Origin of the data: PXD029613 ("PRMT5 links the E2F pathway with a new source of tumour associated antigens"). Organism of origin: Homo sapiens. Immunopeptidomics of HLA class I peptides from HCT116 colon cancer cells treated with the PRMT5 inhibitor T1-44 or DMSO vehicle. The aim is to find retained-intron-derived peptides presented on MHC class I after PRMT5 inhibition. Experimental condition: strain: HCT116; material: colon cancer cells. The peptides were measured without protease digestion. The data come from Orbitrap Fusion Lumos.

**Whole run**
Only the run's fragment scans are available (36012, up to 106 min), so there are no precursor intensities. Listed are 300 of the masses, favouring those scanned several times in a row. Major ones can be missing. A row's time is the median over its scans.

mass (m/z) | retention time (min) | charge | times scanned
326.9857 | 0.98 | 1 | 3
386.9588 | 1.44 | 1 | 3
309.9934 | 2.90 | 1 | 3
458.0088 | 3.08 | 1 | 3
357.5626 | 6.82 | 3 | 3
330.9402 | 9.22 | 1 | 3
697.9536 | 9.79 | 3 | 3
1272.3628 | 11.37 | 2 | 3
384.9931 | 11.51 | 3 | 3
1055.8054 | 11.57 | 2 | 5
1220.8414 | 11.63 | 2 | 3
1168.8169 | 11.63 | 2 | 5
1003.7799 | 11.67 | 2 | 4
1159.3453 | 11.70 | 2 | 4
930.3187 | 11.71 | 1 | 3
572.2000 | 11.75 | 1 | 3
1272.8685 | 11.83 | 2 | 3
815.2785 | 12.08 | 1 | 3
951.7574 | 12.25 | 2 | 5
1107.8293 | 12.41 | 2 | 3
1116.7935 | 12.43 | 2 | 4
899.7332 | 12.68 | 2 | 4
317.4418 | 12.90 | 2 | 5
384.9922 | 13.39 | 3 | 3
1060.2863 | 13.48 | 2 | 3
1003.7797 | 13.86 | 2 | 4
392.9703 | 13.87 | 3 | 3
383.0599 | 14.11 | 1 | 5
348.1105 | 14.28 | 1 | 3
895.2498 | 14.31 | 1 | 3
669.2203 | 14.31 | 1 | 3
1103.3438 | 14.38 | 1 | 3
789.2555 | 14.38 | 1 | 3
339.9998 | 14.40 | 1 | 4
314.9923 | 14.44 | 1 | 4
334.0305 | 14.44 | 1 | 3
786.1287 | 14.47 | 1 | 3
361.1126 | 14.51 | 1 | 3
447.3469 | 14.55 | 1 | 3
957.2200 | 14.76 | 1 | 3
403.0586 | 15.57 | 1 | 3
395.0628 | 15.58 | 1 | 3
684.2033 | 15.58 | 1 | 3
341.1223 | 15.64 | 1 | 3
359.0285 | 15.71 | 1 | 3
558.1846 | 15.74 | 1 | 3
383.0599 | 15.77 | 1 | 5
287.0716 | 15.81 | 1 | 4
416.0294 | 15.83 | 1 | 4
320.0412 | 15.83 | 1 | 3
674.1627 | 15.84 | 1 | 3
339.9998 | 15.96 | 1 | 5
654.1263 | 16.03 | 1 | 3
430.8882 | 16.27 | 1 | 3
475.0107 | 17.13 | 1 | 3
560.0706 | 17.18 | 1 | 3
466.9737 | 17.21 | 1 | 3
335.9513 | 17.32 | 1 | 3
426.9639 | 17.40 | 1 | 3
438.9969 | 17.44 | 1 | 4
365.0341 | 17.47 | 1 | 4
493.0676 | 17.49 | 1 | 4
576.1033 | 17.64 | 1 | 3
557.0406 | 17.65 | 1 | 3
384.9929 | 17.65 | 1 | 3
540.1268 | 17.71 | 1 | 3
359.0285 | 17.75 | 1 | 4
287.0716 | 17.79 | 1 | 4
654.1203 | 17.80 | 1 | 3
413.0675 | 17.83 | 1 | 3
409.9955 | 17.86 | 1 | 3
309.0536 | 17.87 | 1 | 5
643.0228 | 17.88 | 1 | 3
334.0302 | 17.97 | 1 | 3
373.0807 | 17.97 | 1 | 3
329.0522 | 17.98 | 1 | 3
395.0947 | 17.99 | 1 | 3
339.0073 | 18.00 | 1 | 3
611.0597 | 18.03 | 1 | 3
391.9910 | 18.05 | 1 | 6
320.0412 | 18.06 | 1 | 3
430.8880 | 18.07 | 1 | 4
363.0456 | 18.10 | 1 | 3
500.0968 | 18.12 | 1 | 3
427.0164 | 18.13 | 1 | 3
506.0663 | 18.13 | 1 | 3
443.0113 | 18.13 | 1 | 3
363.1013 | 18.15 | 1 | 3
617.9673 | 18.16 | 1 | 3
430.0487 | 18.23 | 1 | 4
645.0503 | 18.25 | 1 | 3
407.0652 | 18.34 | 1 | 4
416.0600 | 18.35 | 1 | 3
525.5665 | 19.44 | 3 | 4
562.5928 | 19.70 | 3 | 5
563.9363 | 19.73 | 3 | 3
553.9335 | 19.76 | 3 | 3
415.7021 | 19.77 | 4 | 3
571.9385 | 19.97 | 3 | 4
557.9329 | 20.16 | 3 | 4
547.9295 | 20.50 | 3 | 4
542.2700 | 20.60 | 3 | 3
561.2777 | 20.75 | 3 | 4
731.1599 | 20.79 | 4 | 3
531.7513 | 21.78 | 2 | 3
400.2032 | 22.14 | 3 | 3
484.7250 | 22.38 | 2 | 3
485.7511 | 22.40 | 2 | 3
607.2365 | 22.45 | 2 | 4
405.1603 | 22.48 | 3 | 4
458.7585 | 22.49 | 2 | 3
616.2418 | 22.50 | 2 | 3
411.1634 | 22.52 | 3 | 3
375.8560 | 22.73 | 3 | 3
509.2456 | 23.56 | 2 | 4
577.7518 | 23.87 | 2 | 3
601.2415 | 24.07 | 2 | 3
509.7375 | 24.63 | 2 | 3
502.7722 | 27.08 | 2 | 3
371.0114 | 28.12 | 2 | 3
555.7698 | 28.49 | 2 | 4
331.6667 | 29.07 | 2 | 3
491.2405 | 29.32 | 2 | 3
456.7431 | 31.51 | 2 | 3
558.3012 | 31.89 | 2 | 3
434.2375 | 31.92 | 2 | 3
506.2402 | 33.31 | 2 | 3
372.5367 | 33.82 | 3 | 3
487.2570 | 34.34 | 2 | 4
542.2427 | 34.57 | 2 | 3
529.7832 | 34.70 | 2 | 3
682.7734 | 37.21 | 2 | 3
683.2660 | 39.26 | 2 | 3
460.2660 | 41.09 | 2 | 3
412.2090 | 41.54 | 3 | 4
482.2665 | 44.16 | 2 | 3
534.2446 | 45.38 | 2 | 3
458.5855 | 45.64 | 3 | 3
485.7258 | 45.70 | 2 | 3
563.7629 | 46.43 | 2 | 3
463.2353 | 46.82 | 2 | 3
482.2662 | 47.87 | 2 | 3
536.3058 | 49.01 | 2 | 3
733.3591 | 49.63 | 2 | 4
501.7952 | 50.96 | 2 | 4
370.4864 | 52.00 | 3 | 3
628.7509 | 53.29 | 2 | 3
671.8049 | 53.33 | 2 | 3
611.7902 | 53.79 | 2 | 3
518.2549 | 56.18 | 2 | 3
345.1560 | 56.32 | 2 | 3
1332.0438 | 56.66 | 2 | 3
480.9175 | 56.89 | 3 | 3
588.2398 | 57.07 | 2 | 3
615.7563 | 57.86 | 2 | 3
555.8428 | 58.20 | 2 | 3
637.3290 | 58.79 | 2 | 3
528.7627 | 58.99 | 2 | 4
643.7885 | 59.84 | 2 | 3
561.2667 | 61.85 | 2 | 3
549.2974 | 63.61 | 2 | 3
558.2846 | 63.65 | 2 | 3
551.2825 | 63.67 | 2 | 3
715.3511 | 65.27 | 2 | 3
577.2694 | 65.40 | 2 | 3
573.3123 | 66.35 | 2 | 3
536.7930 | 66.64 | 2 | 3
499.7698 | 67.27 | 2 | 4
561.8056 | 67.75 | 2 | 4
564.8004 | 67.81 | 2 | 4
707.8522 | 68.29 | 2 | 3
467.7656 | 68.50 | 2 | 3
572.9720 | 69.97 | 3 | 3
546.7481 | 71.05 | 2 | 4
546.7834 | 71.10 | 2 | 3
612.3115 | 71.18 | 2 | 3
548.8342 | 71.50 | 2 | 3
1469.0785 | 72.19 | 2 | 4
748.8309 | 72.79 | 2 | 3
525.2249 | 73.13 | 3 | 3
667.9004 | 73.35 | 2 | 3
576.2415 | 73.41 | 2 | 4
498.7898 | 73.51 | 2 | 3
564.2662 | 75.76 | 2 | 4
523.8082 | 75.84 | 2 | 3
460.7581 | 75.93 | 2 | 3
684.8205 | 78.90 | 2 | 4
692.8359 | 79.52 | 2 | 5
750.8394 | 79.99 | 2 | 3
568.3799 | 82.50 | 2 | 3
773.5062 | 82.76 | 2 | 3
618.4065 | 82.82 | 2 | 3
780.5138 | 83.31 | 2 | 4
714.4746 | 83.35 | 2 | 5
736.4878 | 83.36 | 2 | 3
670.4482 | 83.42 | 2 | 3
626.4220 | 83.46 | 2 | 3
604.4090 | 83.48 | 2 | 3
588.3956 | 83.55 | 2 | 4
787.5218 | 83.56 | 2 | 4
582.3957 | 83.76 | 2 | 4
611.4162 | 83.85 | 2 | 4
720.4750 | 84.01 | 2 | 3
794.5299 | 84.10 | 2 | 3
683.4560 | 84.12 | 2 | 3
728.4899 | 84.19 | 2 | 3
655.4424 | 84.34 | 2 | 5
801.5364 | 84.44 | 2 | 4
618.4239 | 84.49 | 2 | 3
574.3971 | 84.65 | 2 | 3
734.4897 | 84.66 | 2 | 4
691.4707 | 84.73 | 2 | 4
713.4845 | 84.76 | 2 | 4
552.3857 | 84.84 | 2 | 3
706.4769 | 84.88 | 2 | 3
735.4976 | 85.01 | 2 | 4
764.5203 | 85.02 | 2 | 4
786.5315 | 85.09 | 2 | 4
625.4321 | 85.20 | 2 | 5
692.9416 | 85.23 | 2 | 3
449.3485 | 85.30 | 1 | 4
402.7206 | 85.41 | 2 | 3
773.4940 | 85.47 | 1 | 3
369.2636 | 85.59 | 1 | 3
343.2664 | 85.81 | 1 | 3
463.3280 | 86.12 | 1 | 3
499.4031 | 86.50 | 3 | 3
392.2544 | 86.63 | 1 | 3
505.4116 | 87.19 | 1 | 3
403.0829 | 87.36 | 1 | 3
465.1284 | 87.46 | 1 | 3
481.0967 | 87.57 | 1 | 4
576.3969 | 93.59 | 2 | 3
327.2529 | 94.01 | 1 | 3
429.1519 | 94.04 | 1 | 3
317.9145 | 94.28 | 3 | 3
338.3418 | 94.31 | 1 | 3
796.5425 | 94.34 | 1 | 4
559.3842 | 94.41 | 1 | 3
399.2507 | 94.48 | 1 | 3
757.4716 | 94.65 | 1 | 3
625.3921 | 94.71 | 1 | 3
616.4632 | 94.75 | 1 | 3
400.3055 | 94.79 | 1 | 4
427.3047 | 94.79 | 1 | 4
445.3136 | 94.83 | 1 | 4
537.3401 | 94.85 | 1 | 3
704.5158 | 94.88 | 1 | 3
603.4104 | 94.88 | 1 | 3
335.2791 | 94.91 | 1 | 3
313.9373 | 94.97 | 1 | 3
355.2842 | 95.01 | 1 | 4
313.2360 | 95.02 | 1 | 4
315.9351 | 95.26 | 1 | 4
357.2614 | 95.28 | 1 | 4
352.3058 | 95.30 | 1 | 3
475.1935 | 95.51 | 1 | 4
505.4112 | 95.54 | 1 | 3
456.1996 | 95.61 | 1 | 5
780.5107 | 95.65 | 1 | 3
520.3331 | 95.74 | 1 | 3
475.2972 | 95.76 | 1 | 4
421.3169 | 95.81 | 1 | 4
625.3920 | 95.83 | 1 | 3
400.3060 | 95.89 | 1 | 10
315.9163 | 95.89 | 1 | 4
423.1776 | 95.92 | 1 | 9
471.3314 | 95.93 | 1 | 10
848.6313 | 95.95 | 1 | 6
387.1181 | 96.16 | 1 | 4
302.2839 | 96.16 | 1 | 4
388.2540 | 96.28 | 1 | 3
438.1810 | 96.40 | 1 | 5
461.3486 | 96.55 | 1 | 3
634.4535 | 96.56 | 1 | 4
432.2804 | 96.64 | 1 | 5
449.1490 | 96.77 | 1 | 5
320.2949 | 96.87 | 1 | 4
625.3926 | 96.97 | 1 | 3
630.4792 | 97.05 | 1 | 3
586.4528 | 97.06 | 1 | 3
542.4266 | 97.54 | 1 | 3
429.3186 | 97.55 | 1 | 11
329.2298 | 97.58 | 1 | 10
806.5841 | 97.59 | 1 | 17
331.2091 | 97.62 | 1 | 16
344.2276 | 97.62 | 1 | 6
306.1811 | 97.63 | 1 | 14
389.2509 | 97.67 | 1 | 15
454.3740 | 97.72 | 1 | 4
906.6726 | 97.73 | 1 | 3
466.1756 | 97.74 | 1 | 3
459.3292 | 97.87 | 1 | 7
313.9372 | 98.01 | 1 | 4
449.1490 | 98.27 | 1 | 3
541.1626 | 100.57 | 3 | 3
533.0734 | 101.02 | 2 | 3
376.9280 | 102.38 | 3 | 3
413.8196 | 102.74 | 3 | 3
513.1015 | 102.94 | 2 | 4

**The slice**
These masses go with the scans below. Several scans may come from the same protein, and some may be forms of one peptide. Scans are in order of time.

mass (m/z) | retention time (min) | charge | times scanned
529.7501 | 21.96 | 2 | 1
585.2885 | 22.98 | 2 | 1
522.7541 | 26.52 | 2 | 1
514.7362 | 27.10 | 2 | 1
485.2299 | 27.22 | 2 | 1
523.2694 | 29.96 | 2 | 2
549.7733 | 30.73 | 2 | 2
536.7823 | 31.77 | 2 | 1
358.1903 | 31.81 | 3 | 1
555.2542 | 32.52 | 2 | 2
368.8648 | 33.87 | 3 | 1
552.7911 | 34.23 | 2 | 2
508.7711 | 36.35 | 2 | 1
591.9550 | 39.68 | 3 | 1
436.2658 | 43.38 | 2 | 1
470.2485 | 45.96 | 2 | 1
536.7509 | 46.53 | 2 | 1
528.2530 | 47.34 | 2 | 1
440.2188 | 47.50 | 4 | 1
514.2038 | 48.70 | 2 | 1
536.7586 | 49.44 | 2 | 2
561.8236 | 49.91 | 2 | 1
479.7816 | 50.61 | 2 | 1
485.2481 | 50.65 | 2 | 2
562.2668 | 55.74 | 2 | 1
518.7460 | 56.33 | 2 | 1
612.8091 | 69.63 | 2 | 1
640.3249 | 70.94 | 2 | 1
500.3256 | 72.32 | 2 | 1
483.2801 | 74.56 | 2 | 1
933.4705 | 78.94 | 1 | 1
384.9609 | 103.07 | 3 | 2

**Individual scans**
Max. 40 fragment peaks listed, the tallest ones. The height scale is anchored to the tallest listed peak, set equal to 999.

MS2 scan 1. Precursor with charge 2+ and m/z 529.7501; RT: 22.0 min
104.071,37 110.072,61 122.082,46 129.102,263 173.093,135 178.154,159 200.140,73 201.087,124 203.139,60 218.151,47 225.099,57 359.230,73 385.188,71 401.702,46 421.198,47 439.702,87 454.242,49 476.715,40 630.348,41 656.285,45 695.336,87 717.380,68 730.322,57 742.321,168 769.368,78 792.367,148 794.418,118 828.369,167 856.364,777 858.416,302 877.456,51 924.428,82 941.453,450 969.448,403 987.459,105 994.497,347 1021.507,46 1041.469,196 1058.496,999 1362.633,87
Ions assigned: 110.072 is H immonium, 173.093 is a2, 201.087 is b2, 203.139 is y2, 421.198 is y7-17^2, 454.242 is y4, 476.715 is b8-17^2, 730.322 is y6, 742.321 is b6, 792.367 is b7-64, 794.418 is y7-64, 828.369 is a7, 856.364 is b7, 858.416 is y7, 941.453 is a8, 969.448 is b8, 987.459 is y8, 1058.496 is precursor
Candidate: AEKEM[+15.9949]HNLA (99%)

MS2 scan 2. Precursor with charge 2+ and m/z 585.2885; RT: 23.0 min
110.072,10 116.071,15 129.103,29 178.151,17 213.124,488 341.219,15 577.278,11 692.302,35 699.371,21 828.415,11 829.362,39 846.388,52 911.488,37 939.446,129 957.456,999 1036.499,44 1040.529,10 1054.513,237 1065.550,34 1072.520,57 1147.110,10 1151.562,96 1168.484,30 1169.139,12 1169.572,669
Ions assigned: 110.072 is H immonium, 116.071 is y1, 213.124 is y2, 341.219 is y3, 692.302 is b5, 829.362 is b6, 911.488 is y7, 939.446 is b7-18, 957.456 is b7, 1036.499 is b8-18, 1040.529 is y8, 1054.513 is b8, 1169.572 is precursor
Candidate: EEYNRHKPP (99%)

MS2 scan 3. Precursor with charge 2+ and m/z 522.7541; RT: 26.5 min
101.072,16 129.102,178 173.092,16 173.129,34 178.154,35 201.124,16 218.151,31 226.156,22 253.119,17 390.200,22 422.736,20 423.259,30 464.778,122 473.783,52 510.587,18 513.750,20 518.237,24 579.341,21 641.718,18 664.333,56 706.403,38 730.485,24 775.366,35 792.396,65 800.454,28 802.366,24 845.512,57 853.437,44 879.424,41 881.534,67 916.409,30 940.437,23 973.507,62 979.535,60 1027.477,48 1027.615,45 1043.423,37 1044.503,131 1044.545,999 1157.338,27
Ions assigned: 101.072 is Q immonium, 253.119 is y2, 513.750 is precursor-18^2, 518.237 is y4, 664.333 is b5, 775.366 is b6-17, 792.396 is b6, 802.366 is y6, 879.424 is b7, 916.409 is y7, 1044.503 is precursor
Candidate: KNHFHQSF (90%)

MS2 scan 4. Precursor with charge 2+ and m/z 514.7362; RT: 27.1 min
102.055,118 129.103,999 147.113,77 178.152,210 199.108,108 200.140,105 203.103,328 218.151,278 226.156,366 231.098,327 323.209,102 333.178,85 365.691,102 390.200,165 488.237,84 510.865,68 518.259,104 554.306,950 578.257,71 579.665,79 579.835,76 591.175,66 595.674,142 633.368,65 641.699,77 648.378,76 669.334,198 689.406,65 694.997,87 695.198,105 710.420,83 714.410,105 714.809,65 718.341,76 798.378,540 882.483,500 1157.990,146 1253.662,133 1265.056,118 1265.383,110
Ions assigned: 102.055 is E immonium, 203.103 is a2, 231.098 is b2, 554.306 is y6, 669.334 is y7, 798.378 is y8
Candidate: TEEDPGPARG (75%); else TEEDPGRPGA (15%)

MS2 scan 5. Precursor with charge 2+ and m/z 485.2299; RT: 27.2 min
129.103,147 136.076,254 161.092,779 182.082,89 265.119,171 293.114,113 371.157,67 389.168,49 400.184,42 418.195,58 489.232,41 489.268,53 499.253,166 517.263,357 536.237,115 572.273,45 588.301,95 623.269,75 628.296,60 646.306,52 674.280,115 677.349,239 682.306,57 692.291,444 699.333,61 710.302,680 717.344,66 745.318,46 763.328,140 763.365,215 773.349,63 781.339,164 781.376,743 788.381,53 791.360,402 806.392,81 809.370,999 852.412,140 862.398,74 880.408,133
Ions assigned: 136.076 is Y immonium, 161.092 is y2, 265.119 is a2, 293.114 is b2, 389.168 is int. DSSV, 418.195 is int. KDSS, 536.237 is b4, 623.269 is b5, 677.349 is y7, 682.306 is a6, 692.291 is b6-18, 710.302 is b6, 781.376 is a7, 788.381 is y8-18, 791.360 is b7-18, 806.392 is y8, 809.370 is b7, 852.412 is a8, 862.398 is b8-18, 880.408 is b8
Candidate: YEKDSSVAA (99%)

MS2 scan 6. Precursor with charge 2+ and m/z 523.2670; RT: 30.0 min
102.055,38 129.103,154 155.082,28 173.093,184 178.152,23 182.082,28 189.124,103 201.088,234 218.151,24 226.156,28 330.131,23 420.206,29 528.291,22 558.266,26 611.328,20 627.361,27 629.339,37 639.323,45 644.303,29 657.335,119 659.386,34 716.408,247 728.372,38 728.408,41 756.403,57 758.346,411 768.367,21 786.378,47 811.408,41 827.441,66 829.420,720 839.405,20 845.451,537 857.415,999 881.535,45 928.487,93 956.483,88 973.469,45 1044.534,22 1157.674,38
Ions assigned: 102.055 is E immonium, 173.093 is a2, 189.124 is y2, 201.088 is b2, 330.131 is b3, 420.206 is b8-18^2, 644.303 is b6, 659.386 is y6, 716.408 is y7, 758.346 is b7, 827.441 is y8-18, 829.420 is a8, 839.405 is b8-18, 845.451 is y8, 857.415 is b8, 928.487 is a9, 956.483 is b9
Candidate: AEEGTRNVVA (99%)

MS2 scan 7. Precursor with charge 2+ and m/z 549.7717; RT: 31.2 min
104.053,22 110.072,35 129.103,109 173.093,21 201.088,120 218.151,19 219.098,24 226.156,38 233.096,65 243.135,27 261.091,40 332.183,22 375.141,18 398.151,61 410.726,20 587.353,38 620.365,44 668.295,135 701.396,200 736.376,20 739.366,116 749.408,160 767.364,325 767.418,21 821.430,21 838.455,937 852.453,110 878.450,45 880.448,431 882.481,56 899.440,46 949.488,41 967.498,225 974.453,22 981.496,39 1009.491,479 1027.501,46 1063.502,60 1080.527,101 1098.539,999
Ions assigned: 104.053 is M immonium, 110.072 is H immonium, 201.088 is y2-18, 219.098 is y2, 233.096 is a2, 243.135 is int. LE, 261.091 is b2, 332.183 is y3, 398.151 is b3, 410.726 is y7-18^2, 587.353 is y5, 668.295 is b5, 701.396 is y6, 739.366 is a6, 767.364 is b6, 821.430 is y7-17, 838.455 is y7, 852.453 is a7, 880.448 is b7, 949.488 is y8-18, 967.498 is y8, 981.496 is a8, 1009.491 is b8, 1098.539 is precursor
Candidate: MEHNRVLEA (99%)

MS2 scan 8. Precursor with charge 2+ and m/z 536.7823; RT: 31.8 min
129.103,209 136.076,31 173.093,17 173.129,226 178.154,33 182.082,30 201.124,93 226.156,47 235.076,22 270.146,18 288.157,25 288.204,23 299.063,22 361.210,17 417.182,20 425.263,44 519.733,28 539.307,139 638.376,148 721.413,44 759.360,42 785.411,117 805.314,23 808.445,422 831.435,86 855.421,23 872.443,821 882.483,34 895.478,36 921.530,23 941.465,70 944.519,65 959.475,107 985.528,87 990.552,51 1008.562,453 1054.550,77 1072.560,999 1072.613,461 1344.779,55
Ions assigned: 173.129 is a2, 201.124 is b2, 270.146 is b3-18, 288.157 is b3, 288.204 is y2, 417.182 is b4-18, 425.263 is y3, 539.307 is y4, 638.376 is y5, 721.413 is y6-64, 785.411 is y6, 808.445 is y7-64, 855.421 is y7-17, 872.443 is y7, 921.530 is y8-64, 941.465 is b8, 985.528 is y8, 1072.560 is precursor
Candidate: SLSM[+15.9949]VNHRL (99%)

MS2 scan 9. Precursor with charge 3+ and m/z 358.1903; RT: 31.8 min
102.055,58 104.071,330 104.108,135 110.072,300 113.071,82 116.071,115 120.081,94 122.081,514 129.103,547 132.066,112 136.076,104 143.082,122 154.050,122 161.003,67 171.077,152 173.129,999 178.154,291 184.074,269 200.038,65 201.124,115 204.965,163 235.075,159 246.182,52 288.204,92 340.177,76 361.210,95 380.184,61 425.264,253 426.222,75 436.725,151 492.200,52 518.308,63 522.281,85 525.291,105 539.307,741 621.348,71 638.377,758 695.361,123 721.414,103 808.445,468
The same neutral mass as scan 8, in a different charge state and at about the same time. Shared peaks include that scan's b2, y2, y3, y4 and y5.
Ions assigned: 110.072 is H immonium, 173.129 is a2, 201.124 is b2, 235.075 is int. SM[+15.9949], 288.204 is y2, 425.264 is y3, 436.725 is y7^2, 522.281 is y4-17, 539.307 is y4, 621.348 is y5-17, 638.377 is y5, 721.414 is y6-64, 808.445 is y7-64
Candidate: SLSM[+15.9949]VNHRL (99%)

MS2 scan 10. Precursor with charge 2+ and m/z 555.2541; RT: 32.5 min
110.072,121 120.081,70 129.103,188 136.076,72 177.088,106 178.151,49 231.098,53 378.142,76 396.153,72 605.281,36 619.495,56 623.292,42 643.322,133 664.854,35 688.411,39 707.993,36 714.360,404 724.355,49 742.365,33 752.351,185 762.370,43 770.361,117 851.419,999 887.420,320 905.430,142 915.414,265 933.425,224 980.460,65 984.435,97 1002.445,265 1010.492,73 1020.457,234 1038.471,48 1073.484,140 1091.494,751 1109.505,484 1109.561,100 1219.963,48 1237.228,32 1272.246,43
Ions assigned: 110.072 is H immonium, 120.081 is F immonium, 136.076 is Y immonium, 177.088 is y2, 231.098 is a2, 378.142 is b3-18, 396.153 is b3, 605.281 is b5-18, 623.292 is b5, 643.322 is y5, 714.360 is y6, 742.365 is a6, 752.351 is b6-18, 770.361 is b6, 851.419 is y7, 905.430 is a7, 915.414 is b7-18, 933.425 is b7, 980.460 is y8, 1002.445 is b8-18, 1020.457 is b8, 1109.505 is precursor
Candidate: EEHARFYSA (99%)

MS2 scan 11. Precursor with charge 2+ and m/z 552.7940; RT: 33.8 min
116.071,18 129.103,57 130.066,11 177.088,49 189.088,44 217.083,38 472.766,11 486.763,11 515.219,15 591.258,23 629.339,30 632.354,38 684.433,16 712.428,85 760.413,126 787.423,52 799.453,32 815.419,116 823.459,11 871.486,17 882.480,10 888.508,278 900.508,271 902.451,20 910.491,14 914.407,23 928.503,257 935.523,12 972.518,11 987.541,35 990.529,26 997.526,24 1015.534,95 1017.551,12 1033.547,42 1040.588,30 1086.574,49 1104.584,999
Ions assigned: 177.088 is y2, 189.088 is a2, 217.083 is b2, 629.339 is b5, 632.354 is y5, 760.413 is y6, 787.423 is a6, 815.419 is b6, 871.486 is y7-17, 888.508 is y7, 900.508 is a7, 910.491 is b7-18, 928.503 is b7, 987.541 is a8, 997.526 is b8-18, 1015.534 is b8, 1017.551 is y8, 1104.584 is precursor
Candidate: SEKQRWISA (99%)

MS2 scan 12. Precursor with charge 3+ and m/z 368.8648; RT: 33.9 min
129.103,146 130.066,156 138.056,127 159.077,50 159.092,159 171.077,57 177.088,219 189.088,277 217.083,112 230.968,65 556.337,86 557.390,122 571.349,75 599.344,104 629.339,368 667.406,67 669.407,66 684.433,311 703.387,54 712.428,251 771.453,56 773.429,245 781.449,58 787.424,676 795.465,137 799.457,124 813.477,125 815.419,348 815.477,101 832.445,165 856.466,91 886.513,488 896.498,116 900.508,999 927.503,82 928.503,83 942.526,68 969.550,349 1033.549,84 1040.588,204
Same neutral mass as scan 11, at another charge and at about the same time. The peaks in common include that scan's b2, b5, b6, b7 and y2.
Ions assigned: 159.077 is y2-18, 159.092 is W immonium, 177.088 is y2, 189.088 is a2, 217.083 is b2, 599.344 is int. KQRW, 629.339 is b5, 787.424 is a6, 815.419 is b6, 900.508 is a7, 928.503 is b7
Candidate: SEKQRWISA (95%)

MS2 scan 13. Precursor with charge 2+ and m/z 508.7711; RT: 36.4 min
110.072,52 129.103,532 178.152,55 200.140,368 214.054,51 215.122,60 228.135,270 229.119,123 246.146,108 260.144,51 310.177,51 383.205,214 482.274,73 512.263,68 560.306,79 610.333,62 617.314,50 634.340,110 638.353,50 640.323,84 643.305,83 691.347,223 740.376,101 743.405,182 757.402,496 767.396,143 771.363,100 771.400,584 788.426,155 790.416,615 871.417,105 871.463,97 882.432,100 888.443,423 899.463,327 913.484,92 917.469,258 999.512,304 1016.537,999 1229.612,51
Ions assigned: 110.072 is H immonium, 228.135 is y2-18, 229.119 is y2-17, 246.146 is y2, 260.144 is b2, 383.205 is y3, 482.274 is y4, 512.263 is int. FQVH, 610.333 is y5, 617.314 is b5-17, 634.340 is b5, 740.376 is y6-17, 743.405 is a6, 757.402 is y6, 771.400 is b6, 871.417 is y7-17, 871.463 is a7, 882.432 is b7-17, 888.443 is y7, 899.463 is b7, 1016.537 is precursor
Candidate: KMFQVHQV (99%)

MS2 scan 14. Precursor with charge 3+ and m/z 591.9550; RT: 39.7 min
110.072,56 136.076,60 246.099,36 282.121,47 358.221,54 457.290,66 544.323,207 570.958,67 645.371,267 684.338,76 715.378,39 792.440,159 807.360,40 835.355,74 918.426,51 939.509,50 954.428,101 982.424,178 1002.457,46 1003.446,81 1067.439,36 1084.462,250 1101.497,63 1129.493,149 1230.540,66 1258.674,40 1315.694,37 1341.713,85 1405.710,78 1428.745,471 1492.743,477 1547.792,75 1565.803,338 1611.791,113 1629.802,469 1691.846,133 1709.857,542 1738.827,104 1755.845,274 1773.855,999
Ions assigned: 110.072 is H immonium, 136.076 is Y immonium, 282.121 is b3, 358.221 is y3, 457.290 is y4, 544.323 is y5, 645.371 is y6, 792.440 is y7, 807.360 is a7, 835.355 is b7, 918.426 is b8-64, 939.509 is y8, 954.428 is a8, 982.424 is b8, 1101.497 is a9, 1129.493 is b9, 1230.540 is b10, 1258.674 is y10, 1341.713 is y11-64, 1405.710 is y11, 1428.745 is y12-64, 1492.743 is y12, 1565.803 is y13-64, 1611.791 is y13-18, 1629.802 is y13, 1773.855 is precursor
Candidate: GSHSM[+15.9949]RYFFTSVSRP-[-0.9840] (99%)

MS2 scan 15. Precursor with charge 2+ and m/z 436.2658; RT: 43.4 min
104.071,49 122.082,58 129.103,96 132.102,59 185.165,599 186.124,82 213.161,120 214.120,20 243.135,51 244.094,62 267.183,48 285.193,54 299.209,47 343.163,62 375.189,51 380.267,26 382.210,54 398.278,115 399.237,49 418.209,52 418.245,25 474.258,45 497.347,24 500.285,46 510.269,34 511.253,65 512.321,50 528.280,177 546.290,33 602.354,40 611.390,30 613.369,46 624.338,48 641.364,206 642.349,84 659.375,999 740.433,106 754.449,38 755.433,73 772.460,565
Ions assigned: 132.102 is y1, 185.165 is a2, 186.124 is int. GK, 213.161 is b2, 214.120 is int. VN, 243.135 is y2-18, 244.094 is int. NE, 285.193 is int. GKV, 299.209 is int. LGK, 343.163 is int. VNE, 375.189 is y3, 380.267 is b4-18, 398.278 is b4, 399.237 is int. GKVN, 474.258 is y4, 497.347 is b5, 602.354 is y5, 611.390 is b6, 641.364 is y6-18, 642.349 is y6-17, 659.375 is y6, 740.433 is b7, 754.449 is y7-18, 755.433 is y7-17, 772.460 is y7
Candidate: VLGKVNEI (99%)

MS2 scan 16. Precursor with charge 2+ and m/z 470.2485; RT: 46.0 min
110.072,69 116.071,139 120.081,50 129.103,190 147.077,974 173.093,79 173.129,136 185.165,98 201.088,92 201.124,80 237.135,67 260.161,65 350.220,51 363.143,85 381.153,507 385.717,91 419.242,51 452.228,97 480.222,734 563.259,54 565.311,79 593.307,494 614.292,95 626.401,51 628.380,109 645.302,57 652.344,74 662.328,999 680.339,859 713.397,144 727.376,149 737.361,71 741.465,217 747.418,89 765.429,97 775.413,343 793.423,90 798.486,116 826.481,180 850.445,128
Ions assigned: 110.072 is H immonium, 147.077 is y2, 173.129 is int. IS-28, 201.124 is int. IS, 237.135 is int. HV, 260.161 is y3, 350.220 is int. HVI, 363.143 is b3-18, 381.153 is b3, 452.228 is a4, 480.222 is b4, 565.311 is a5, 593.307 is b5, 652.344 is a6, 662.328 is b6-18, 680.339 is b6, 765.429 is a7, 775.413 is b7-18, 793.423 is b7, 850.445 is b8
Candidate: NEHVISIGA (99%)

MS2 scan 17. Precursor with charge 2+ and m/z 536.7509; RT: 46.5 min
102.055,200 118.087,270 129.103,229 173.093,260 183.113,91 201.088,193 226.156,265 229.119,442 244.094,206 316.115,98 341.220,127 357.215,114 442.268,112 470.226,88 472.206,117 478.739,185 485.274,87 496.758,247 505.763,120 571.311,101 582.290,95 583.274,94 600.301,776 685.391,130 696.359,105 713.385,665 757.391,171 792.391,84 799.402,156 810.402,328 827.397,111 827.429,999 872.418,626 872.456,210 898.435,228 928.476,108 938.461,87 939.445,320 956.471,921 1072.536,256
Ions assigned: 102.055 is E immonium, 173.093 is a2, 201.088 is b2, 226.156 is y2-18, 316.115 is b3, 341.220 is y3, 442.268 is y4, 571.311 is y5, 757.391 is y6, 872.418 is y7
Candidate: AEDWETPKP (99%)

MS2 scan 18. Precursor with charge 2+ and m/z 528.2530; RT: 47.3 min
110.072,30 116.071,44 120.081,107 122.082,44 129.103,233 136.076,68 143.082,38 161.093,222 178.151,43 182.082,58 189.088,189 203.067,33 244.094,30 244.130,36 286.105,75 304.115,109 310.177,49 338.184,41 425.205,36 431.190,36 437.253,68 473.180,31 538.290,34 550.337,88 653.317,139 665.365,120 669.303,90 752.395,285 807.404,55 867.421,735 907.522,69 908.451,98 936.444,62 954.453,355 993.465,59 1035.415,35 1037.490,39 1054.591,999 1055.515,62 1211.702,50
Ions assigned: 136.076 is Y immonium, 161.093 is a2, 182.082 is y1, 189.088 is b2, 203.067 is int. SD, 286.105 is b3-18, 304.115 is b3, 338.184 is y2, 437.253 is y3, 550.337 is y4, 665.365 is y5, 752.395 is y6, 867.421 is y7, 936.444 is y8-18, 954.453 is y8
Candidate: TSDSDLVRY (99%)

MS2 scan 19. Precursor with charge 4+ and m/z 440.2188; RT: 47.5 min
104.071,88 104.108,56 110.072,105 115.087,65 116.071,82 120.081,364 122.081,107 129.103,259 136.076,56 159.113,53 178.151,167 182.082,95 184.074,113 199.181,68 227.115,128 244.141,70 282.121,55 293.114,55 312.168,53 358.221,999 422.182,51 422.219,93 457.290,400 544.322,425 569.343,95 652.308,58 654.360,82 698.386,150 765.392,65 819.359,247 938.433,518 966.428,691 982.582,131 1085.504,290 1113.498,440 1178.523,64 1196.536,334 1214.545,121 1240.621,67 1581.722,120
Relative to scan 14, the neutral mass is about 16.00 Da lighter. The peaks in common include that scan's b3, y3, y4 and y5. Shifted by that mass: that scan's b7 to 819.359, b8 to 966.428, b9 to 1113.498, b10 to 1214.545.
Ions assigned: 110.072 is H immonium, 115.087 is y1, 120.081 is F immonium, 136.076 is Y immonium, 244.141 is int. SR, 282.121 is b3, 358.221 is y3, 457.290 is y4, 544.322 is y5, 819.359 is b7, 938.433 is a8, 966.428 is b8, 1085.504 is a9, 1113.498 is b9, 1196.536 is b10-18, 1214.545 is b10
Candidate: GSHSMRYFFTSVSRP-[-0.9840] (99%)

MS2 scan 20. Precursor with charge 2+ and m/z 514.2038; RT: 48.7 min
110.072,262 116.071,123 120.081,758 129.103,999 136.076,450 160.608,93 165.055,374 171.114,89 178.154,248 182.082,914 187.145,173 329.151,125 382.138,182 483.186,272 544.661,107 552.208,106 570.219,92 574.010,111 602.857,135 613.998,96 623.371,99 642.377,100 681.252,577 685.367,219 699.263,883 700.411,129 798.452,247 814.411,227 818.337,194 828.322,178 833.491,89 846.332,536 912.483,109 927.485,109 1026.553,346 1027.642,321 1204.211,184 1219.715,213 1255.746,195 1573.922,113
Ions assigned: 110.072 is H immonium, 120.081 is F immonium, 136.076 is Y immonium, 182.082 is y1, 329.151 is y2, 382.138 is b3, 483.186 is b4, 552.208 is b5-18, 570.219 is b5, 681.252 is b6-18, 699.263 is b6, 818.337 is a7, 828.322 is b7-18, 846.332 is b7
Candidate: DEHTSEFY (99%)

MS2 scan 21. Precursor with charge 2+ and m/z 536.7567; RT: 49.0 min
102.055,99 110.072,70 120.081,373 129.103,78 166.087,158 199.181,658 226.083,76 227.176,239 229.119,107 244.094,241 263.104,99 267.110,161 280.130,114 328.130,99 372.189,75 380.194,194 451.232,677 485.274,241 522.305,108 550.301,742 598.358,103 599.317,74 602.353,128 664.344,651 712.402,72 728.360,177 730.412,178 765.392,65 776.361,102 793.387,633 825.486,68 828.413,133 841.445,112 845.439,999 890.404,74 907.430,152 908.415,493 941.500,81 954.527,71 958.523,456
Ions assigned: 102.055 is E immonium, 110.072 is H immonium, 120.081 is F immonium, 166.087 is y1, 226.083 is int. NE-18, 244.094 is int. NE, 263.104 is y2-17, 267.110 is b2, 280.130 is y2, 380.194 is b3, 451.232 is b4, 522.305 is a5, 550.301 is b5, 664.344 is b6, 765.392 is a7, 776.361 is b7-17, 793.387 is b7, 890.404 is b8-17, 907.430 is b8
Candidate: HEIAVNENF (99%)
Probable second peptide in the scan: ILDQKINEV (2+, m/z 536.31): 227.176 is b2, 598.358 is b5, 602.353 is y5, 730.412 is y6, 825.486 is b7, 845.439 is y7, 954.527 is b8, 958.523 is y8

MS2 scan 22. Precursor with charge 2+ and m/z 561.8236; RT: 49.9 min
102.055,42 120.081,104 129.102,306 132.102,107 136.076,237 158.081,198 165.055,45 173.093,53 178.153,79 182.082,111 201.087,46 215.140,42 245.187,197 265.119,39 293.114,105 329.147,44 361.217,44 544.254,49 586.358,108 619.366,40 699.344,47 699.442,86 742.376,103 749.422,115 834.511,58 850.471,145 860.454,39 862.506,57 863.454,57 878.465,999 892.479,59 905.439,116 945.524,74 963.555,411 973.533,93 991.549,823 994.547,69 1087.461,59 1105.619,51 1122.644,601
Ions assigned: 102.055 is E immonium, 132.102 is y1, 136.076 is Y immonium, 245.187 is y2, 265.119 is int. YE-28, 293.114 is int. YE, 586.358 is b5, 749.422 is b6, 850.471 is a7, 860.454 is b7-18, 878.465 is b7, 963.555 is a8, 973.533 is b8-18, 991.549 is b8, 994.547 is y8, 1122.644 is precursor
Candidate: KTKEVYELL (98%)

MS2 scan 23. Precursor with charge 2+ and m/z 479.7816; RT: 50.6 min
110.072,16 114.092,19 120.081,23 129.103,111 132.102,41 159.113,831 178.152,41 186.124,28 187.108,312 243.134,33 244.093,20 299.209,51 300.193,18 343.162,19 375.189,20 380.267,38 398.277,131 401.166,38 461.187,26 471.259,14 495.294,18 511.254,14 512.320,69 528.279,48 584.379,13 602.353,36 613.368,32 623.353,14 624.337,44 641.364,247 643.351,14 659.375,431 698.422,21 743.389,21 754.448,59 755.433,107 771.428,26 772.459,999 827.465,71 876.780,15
Relative to scan 15, this peptide measures about 87.03 Da heavier. The peaks in common include that scan's y1, y3, y5, y6 and y7. Shifted by that mass: scan 15's b2 to 300.193 (b3 here), b5 to 584.379 (b6 here), b6 to 698.422 (b7 here), b7 to 827.465 (b8 here).
Ions assigned: 114.092 is y1-18, 132.102 is y1, 159.113 is a2, 186.124 is int. GK, 187.108 is b2, 243.134 is y2-18, 244.093 is int. NE, 299.209 is int. LGK, 300.193 is b3, 343.162 is int. VNE, 375.189 is y3, 398.277 is int. VLGK, 471.259 is int. KVNE, 584.379 is b6, 602.353 is y5, 641.364 is y6-18, 659.375 is y6, 698.422 is b7, 754.448 is y7-18, 755.433 is y7-17, 772.459 is y7, 827.465 is b8
Candidate: SVLGKVNEI (99%)

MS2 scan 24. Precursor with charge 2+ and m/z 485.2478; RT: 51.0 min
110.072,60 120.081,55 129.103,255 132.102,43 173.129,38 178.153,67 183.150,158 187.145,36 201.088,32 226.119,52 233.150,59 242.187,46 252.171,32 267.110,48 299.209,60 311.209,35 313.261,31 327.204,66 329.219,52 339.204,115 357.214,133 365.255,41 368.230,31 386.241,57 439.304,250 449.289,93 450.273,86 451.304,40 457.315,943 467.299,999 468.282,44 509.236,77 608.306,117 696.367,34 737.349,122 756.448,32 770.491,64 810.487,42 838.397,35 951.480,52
Ions assigned: 110.072 is H immonium, 132.102 is y1, 233.150 is y2, 267.110 is b2, 509.236 is b4, 608.306 is b5, 737.349 is b6, 838.397 is b7
Candidate: HEIEVETI (90%)

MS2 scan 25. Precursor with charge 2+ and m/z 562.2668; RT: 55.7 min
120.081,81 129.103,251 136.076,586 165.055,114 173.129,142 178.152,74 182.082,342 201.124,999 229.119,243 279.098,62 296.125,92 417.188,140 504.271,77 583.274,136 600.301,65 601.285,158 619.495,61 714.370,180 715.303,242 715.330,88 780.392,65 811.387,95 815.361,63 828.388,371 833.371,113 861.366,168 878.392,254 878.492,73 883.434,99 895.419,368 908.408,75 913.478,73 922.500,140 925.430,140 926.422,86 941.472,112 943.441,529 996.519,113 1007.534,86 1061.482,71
Ions assigned: 136.076 is Y immonium, 182.082 is y1, 201.124 is a2, 229.119 is b2, 279.098 is y2-17, 296.125 is y2, 583.274 is b5-18, 601.285 is b5, 714.370 is b6, 780.392 is y6, 811.387 is b7-17, 878.392 is y7-17, 895.419 is y7, 925.430 is b8-17
Candidate: DLDKELNNY (99%)

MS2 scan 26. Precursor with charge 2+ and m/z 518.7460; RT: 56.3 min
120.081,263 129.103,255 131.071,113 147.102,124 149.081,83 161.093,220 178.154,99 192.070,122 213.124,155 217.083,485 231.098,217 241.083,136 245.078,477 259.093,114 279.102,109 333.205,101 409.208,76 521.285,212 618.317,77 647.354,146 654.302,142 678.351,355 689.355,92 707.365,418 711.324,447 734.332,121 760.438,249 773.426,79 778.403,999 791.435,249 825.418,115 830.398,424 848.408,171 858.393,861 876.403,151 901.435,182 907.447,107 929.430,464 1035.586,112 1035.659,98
Ions assigned: 120.081 is F immonium, 161.093 is y2, 231.098 is a2, 241.083 is b2-18, 259.093 is b2, 521.285 is y5, 654.302 is b5-18, 707.365 is y6, 711.324 is b6-18, 778.403 is y7, 848.408 is a7, 858.393 is b7-18, 876.403 is b7, 907.447 is y8, 929.430 is b8-18
Candidate: EEAWRGFAA (99%)

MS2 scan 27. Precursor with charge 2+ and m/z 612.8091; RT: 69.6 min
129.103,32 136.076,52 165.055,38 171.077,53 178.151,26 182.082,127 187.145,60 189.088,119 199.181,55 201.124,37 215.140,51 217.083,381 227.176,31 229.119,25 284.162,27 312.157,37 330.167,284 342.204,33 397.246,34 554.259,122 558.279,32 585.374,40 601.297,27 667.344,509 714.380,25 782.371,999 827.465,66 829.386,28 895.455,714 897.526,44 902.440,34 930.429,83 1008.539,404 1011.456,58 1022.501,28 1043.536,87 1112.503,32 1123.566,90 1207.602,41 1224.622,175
Ions assigned: 136.076 is Y immonium, 182.082 is y1, 189.088 is a2, 199.181 is int. LL-28, 201.124 is int. DL-28, 217.083 is b2, 227.176 is int. LL, 229.119 is int. DL, 312.157 is b3-18, 330.167 is b3, 342.204 is int. DLL, 554.259 is y4, 558.279 is b5, 667.344 is y5, 782.371 is y6, 827.465 is b7, 895.455 is y7, 1008.539 is y8, 1043.536 is b9, 1123.566 is y9, 1224.622 is precursor
Candidate: TDLLDIRSEY (99%)

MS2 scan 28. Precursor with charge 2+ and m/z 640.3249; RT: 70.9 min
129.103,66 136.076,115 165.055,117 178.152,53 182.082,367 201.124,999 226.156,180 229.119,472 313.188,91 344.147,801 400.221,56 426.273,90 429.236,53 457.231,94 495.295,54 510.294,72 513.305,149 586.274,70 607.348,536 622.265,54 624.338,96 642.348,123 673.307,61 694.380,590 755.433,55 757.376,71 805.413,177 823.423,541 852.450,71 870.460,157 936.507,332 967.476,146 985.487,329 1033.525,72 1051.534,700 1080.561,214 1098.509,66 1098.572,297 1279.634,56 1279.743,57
Ions assigned: 136.076 is Y immonium, 182.082 is y1, 201.124 is a2, 226.156 is int. PK, 229.119 is b2, 313.188 is int. SPK, 344.147 is b3, 400.221 is int. SPKS, 426.273 is int. PKSL, 429.236 is a4, 457.231 is b4, 510.294 is y4, 586.274 is b5, 607.348 is y5, 673.307 is b6, 694.380 is y6, 805.413 is y7-18, 823.423 is y7, 936.507 is y8, 967.476 is b9-18, 985.487 is b9, 1033.525 is y9-18, 1051.534 is y9, 1080.561 is b10-18, 1098.572 is b10
Candidate: DLDLESPKSLY (99%)

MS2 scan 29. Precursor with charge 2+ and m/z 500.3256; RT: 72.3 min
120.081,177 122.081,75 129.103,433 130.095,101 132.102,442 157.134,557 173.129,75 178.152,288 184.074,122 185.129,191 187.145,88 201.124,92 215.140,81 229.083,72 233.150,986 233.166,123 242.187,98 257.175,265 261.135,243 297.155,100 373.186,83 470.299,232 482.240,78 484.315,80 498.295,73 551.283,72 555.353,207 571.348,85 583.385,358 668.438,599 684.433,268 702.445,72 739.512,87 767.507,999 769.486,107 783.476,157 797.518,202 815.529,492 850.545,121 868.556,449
Ions assigned: 132.102 is y1, 157.134 is a2, 173.129 is int. VT-28, 185.129 is b2, 201.124 is int. VT, 215.140 is y2-18, 233.150 is y2, 242.187 is int. LK, 470.299 is int. KELV, 484.315 is int. ILKE, 555.353 is b5, 668.438 is b6, 684.433 is y6-18, 702.445 is y6, 739.512 is a7, 767.507 is b7, 797.518 is y7-18, 815.529 is y7, 850.545 is b8-18, 868.556 is b8
Candidate: AILKELVTL (99%)

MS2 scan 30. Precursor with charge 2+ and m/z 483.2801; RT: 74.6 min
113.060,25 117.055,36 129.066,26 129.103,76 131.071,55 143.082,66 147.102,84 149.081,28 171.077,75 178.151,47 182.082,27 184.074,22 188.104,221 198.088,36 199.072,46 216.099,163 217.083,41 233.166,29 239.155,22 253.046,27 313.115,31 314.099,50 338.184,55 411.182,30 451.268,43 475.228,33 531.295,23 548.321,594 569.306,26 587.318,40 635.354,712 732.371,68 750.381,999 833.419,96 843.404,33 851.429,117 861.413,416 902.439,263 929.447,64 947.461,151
Ions assigned: nothing assigned
Candidate: no reliable match
Part of the spectrum fits: NTDSPLRY (2+, m/z 483.24): 182.082 is y1, 216.099 is b2, 338.184 is y2, 451.268 is y3, 548.321 is y4, 635.354 is y5, 750.381 is y6, 851.429 is y7

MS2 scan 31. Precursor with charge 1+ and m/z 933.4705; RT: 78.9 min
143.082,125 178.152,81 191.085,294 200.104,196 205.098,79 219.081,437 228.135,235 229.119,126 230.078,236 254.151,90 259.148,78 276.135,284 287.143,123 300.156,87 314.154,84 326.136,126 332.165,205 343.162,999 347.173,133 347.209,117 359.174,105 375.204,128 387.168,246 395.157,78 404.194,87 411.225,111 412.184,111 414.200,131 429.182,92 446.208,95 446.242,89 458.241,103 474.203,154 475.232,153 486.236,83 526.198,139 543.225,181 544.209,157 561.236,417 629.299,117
Ions assigned: 191.085 is a2, 219.081 is b2, 300.156 is int. DIA, 332.165 is b3, 343.162 is int. LND, 359.174 is int. MLN, 414.200 is int. NDIA, 429.182 is b4-17, 446.208 is b4, 474.203 is int. MLND, 543.225 is b5-18, 544.209 is b5-17, 561.236 is b5
Candidate: SMLNDIAAV (85%)

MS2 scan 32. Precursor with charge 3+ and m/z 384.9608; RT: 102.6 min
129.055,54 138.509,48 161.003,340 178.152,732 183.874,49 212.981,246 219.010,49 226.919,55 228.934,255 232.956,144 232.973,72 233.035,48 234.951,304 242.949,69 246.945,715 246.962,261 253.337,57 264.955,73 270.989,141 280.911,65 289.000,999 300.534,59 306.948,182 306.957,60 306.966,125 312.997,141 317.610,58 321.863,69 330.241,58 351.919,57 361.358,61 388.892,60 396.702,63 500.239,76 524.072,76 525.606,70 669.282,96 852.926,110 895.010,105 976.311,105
Ions assigned: nothing assigned
Candidate: not identified

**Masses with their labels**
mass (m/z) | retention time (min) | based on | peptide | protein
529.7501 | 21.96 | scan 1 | AEKEM[+15.9949]HNLA | RIOK3
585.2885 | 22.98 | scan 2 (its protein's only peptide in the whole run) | EEYNRHKPP | EEF2K (rests on one peptide)
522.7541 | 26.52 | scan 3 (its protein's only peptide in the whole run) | KNHFHQSF | ZNF451 (rests on one peptide)
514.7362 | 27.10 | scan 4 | TEEDPGPARG (uncertain) | -
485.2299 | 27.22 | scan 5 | YEKDSSVAA | NUDT21
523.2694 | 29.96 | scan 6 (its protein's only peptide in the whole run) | AEEGTRNVVA | CAND1 (rests on one peptide)
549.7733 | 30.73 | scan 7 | MEHNRVLEA | FASN
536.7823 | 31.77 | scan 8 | SLSM[+15.9949]VNHRL | ITGA3
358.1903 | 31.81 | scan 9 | SLSM[+15.9949]VNHRL | ITGA3
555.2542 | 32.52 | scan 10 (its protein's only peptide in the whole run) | EEHARFYSA | PRKCI (rests on one peptide)
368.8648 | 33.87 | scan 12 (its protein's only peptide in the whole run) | SEKQRWISA | ARHGEF19 (rests on one peptide)
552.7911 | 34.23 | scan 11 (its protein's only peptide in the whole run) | SEKQRWISA | ARHGEF19 (rests on one peptide)
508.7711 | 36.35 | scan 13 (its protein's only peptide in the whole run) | KMFQVHQV | UBAC2 (rests on one peptide)
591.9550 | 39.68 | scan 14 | GSHSM[+15.9949]RYFFTSVSRP-[-0.9840] | HLA-A
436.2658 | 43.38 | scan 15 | VLGKVNEI | DCTN2
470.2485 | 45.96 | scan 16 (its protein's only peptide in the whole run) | NEHVISIGA | ZFYVE16 (rests on one peptide)
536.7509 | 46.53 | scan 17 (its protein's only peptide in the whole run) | AEDWETPKP | MEIOSIN (rests on one peptide)
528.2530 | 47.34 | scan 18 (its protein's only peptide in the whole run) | TSDSDLVRY | KCNH2 (rests on one peptide)
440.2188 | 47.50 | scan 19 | GSHSMRYFFTSVSRP-[-0.9840] | HLA-A
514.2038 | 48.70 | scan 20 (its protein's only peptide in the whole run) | DEHTSEFY | MYBL1 (rests on one peptide)
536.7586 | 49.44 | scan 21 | HEIAVNENF | TCP11L2
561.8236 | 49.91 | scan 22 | KTKEVYELL | PAICS
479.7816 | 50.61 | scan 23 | SVLGKVNEI | DCTN2
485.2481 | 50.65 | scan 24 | HEIEVETI | YY1
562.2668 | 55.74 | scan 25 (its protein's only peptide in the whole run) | DLDKELNNY | NOP58 (rests on one peptide)
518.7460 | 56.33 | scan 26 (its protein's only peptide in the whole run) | EEAWRGFAA | EXD3 (rests on one peptide)
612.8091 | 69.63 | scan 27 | TDLLDIRSEY | ANXA11
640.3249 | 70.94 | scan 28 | DLDLESPKSLY | NFAT5
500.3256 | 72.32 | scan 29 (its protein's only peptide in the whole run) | AILKELVTL | THOP1 (rests on one peptide)
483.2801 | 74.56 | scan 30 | unknown | -
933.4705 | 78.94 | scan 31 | SMLNDIAAV | FASN
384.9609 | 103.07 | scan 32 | unknown | -

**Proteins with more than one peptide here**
- Scans 7 and 31: 2 peptides of Fatty acid synthase (FASN, P49327). These scans cover residues 452-460 and 2378-2386 of its 2511 residues.
- Scans 15 and 23: 2 peptides of Dynactin subunit 2 (DCTN2, Q13561). These scans cover residues 285-293 of its 401 residues.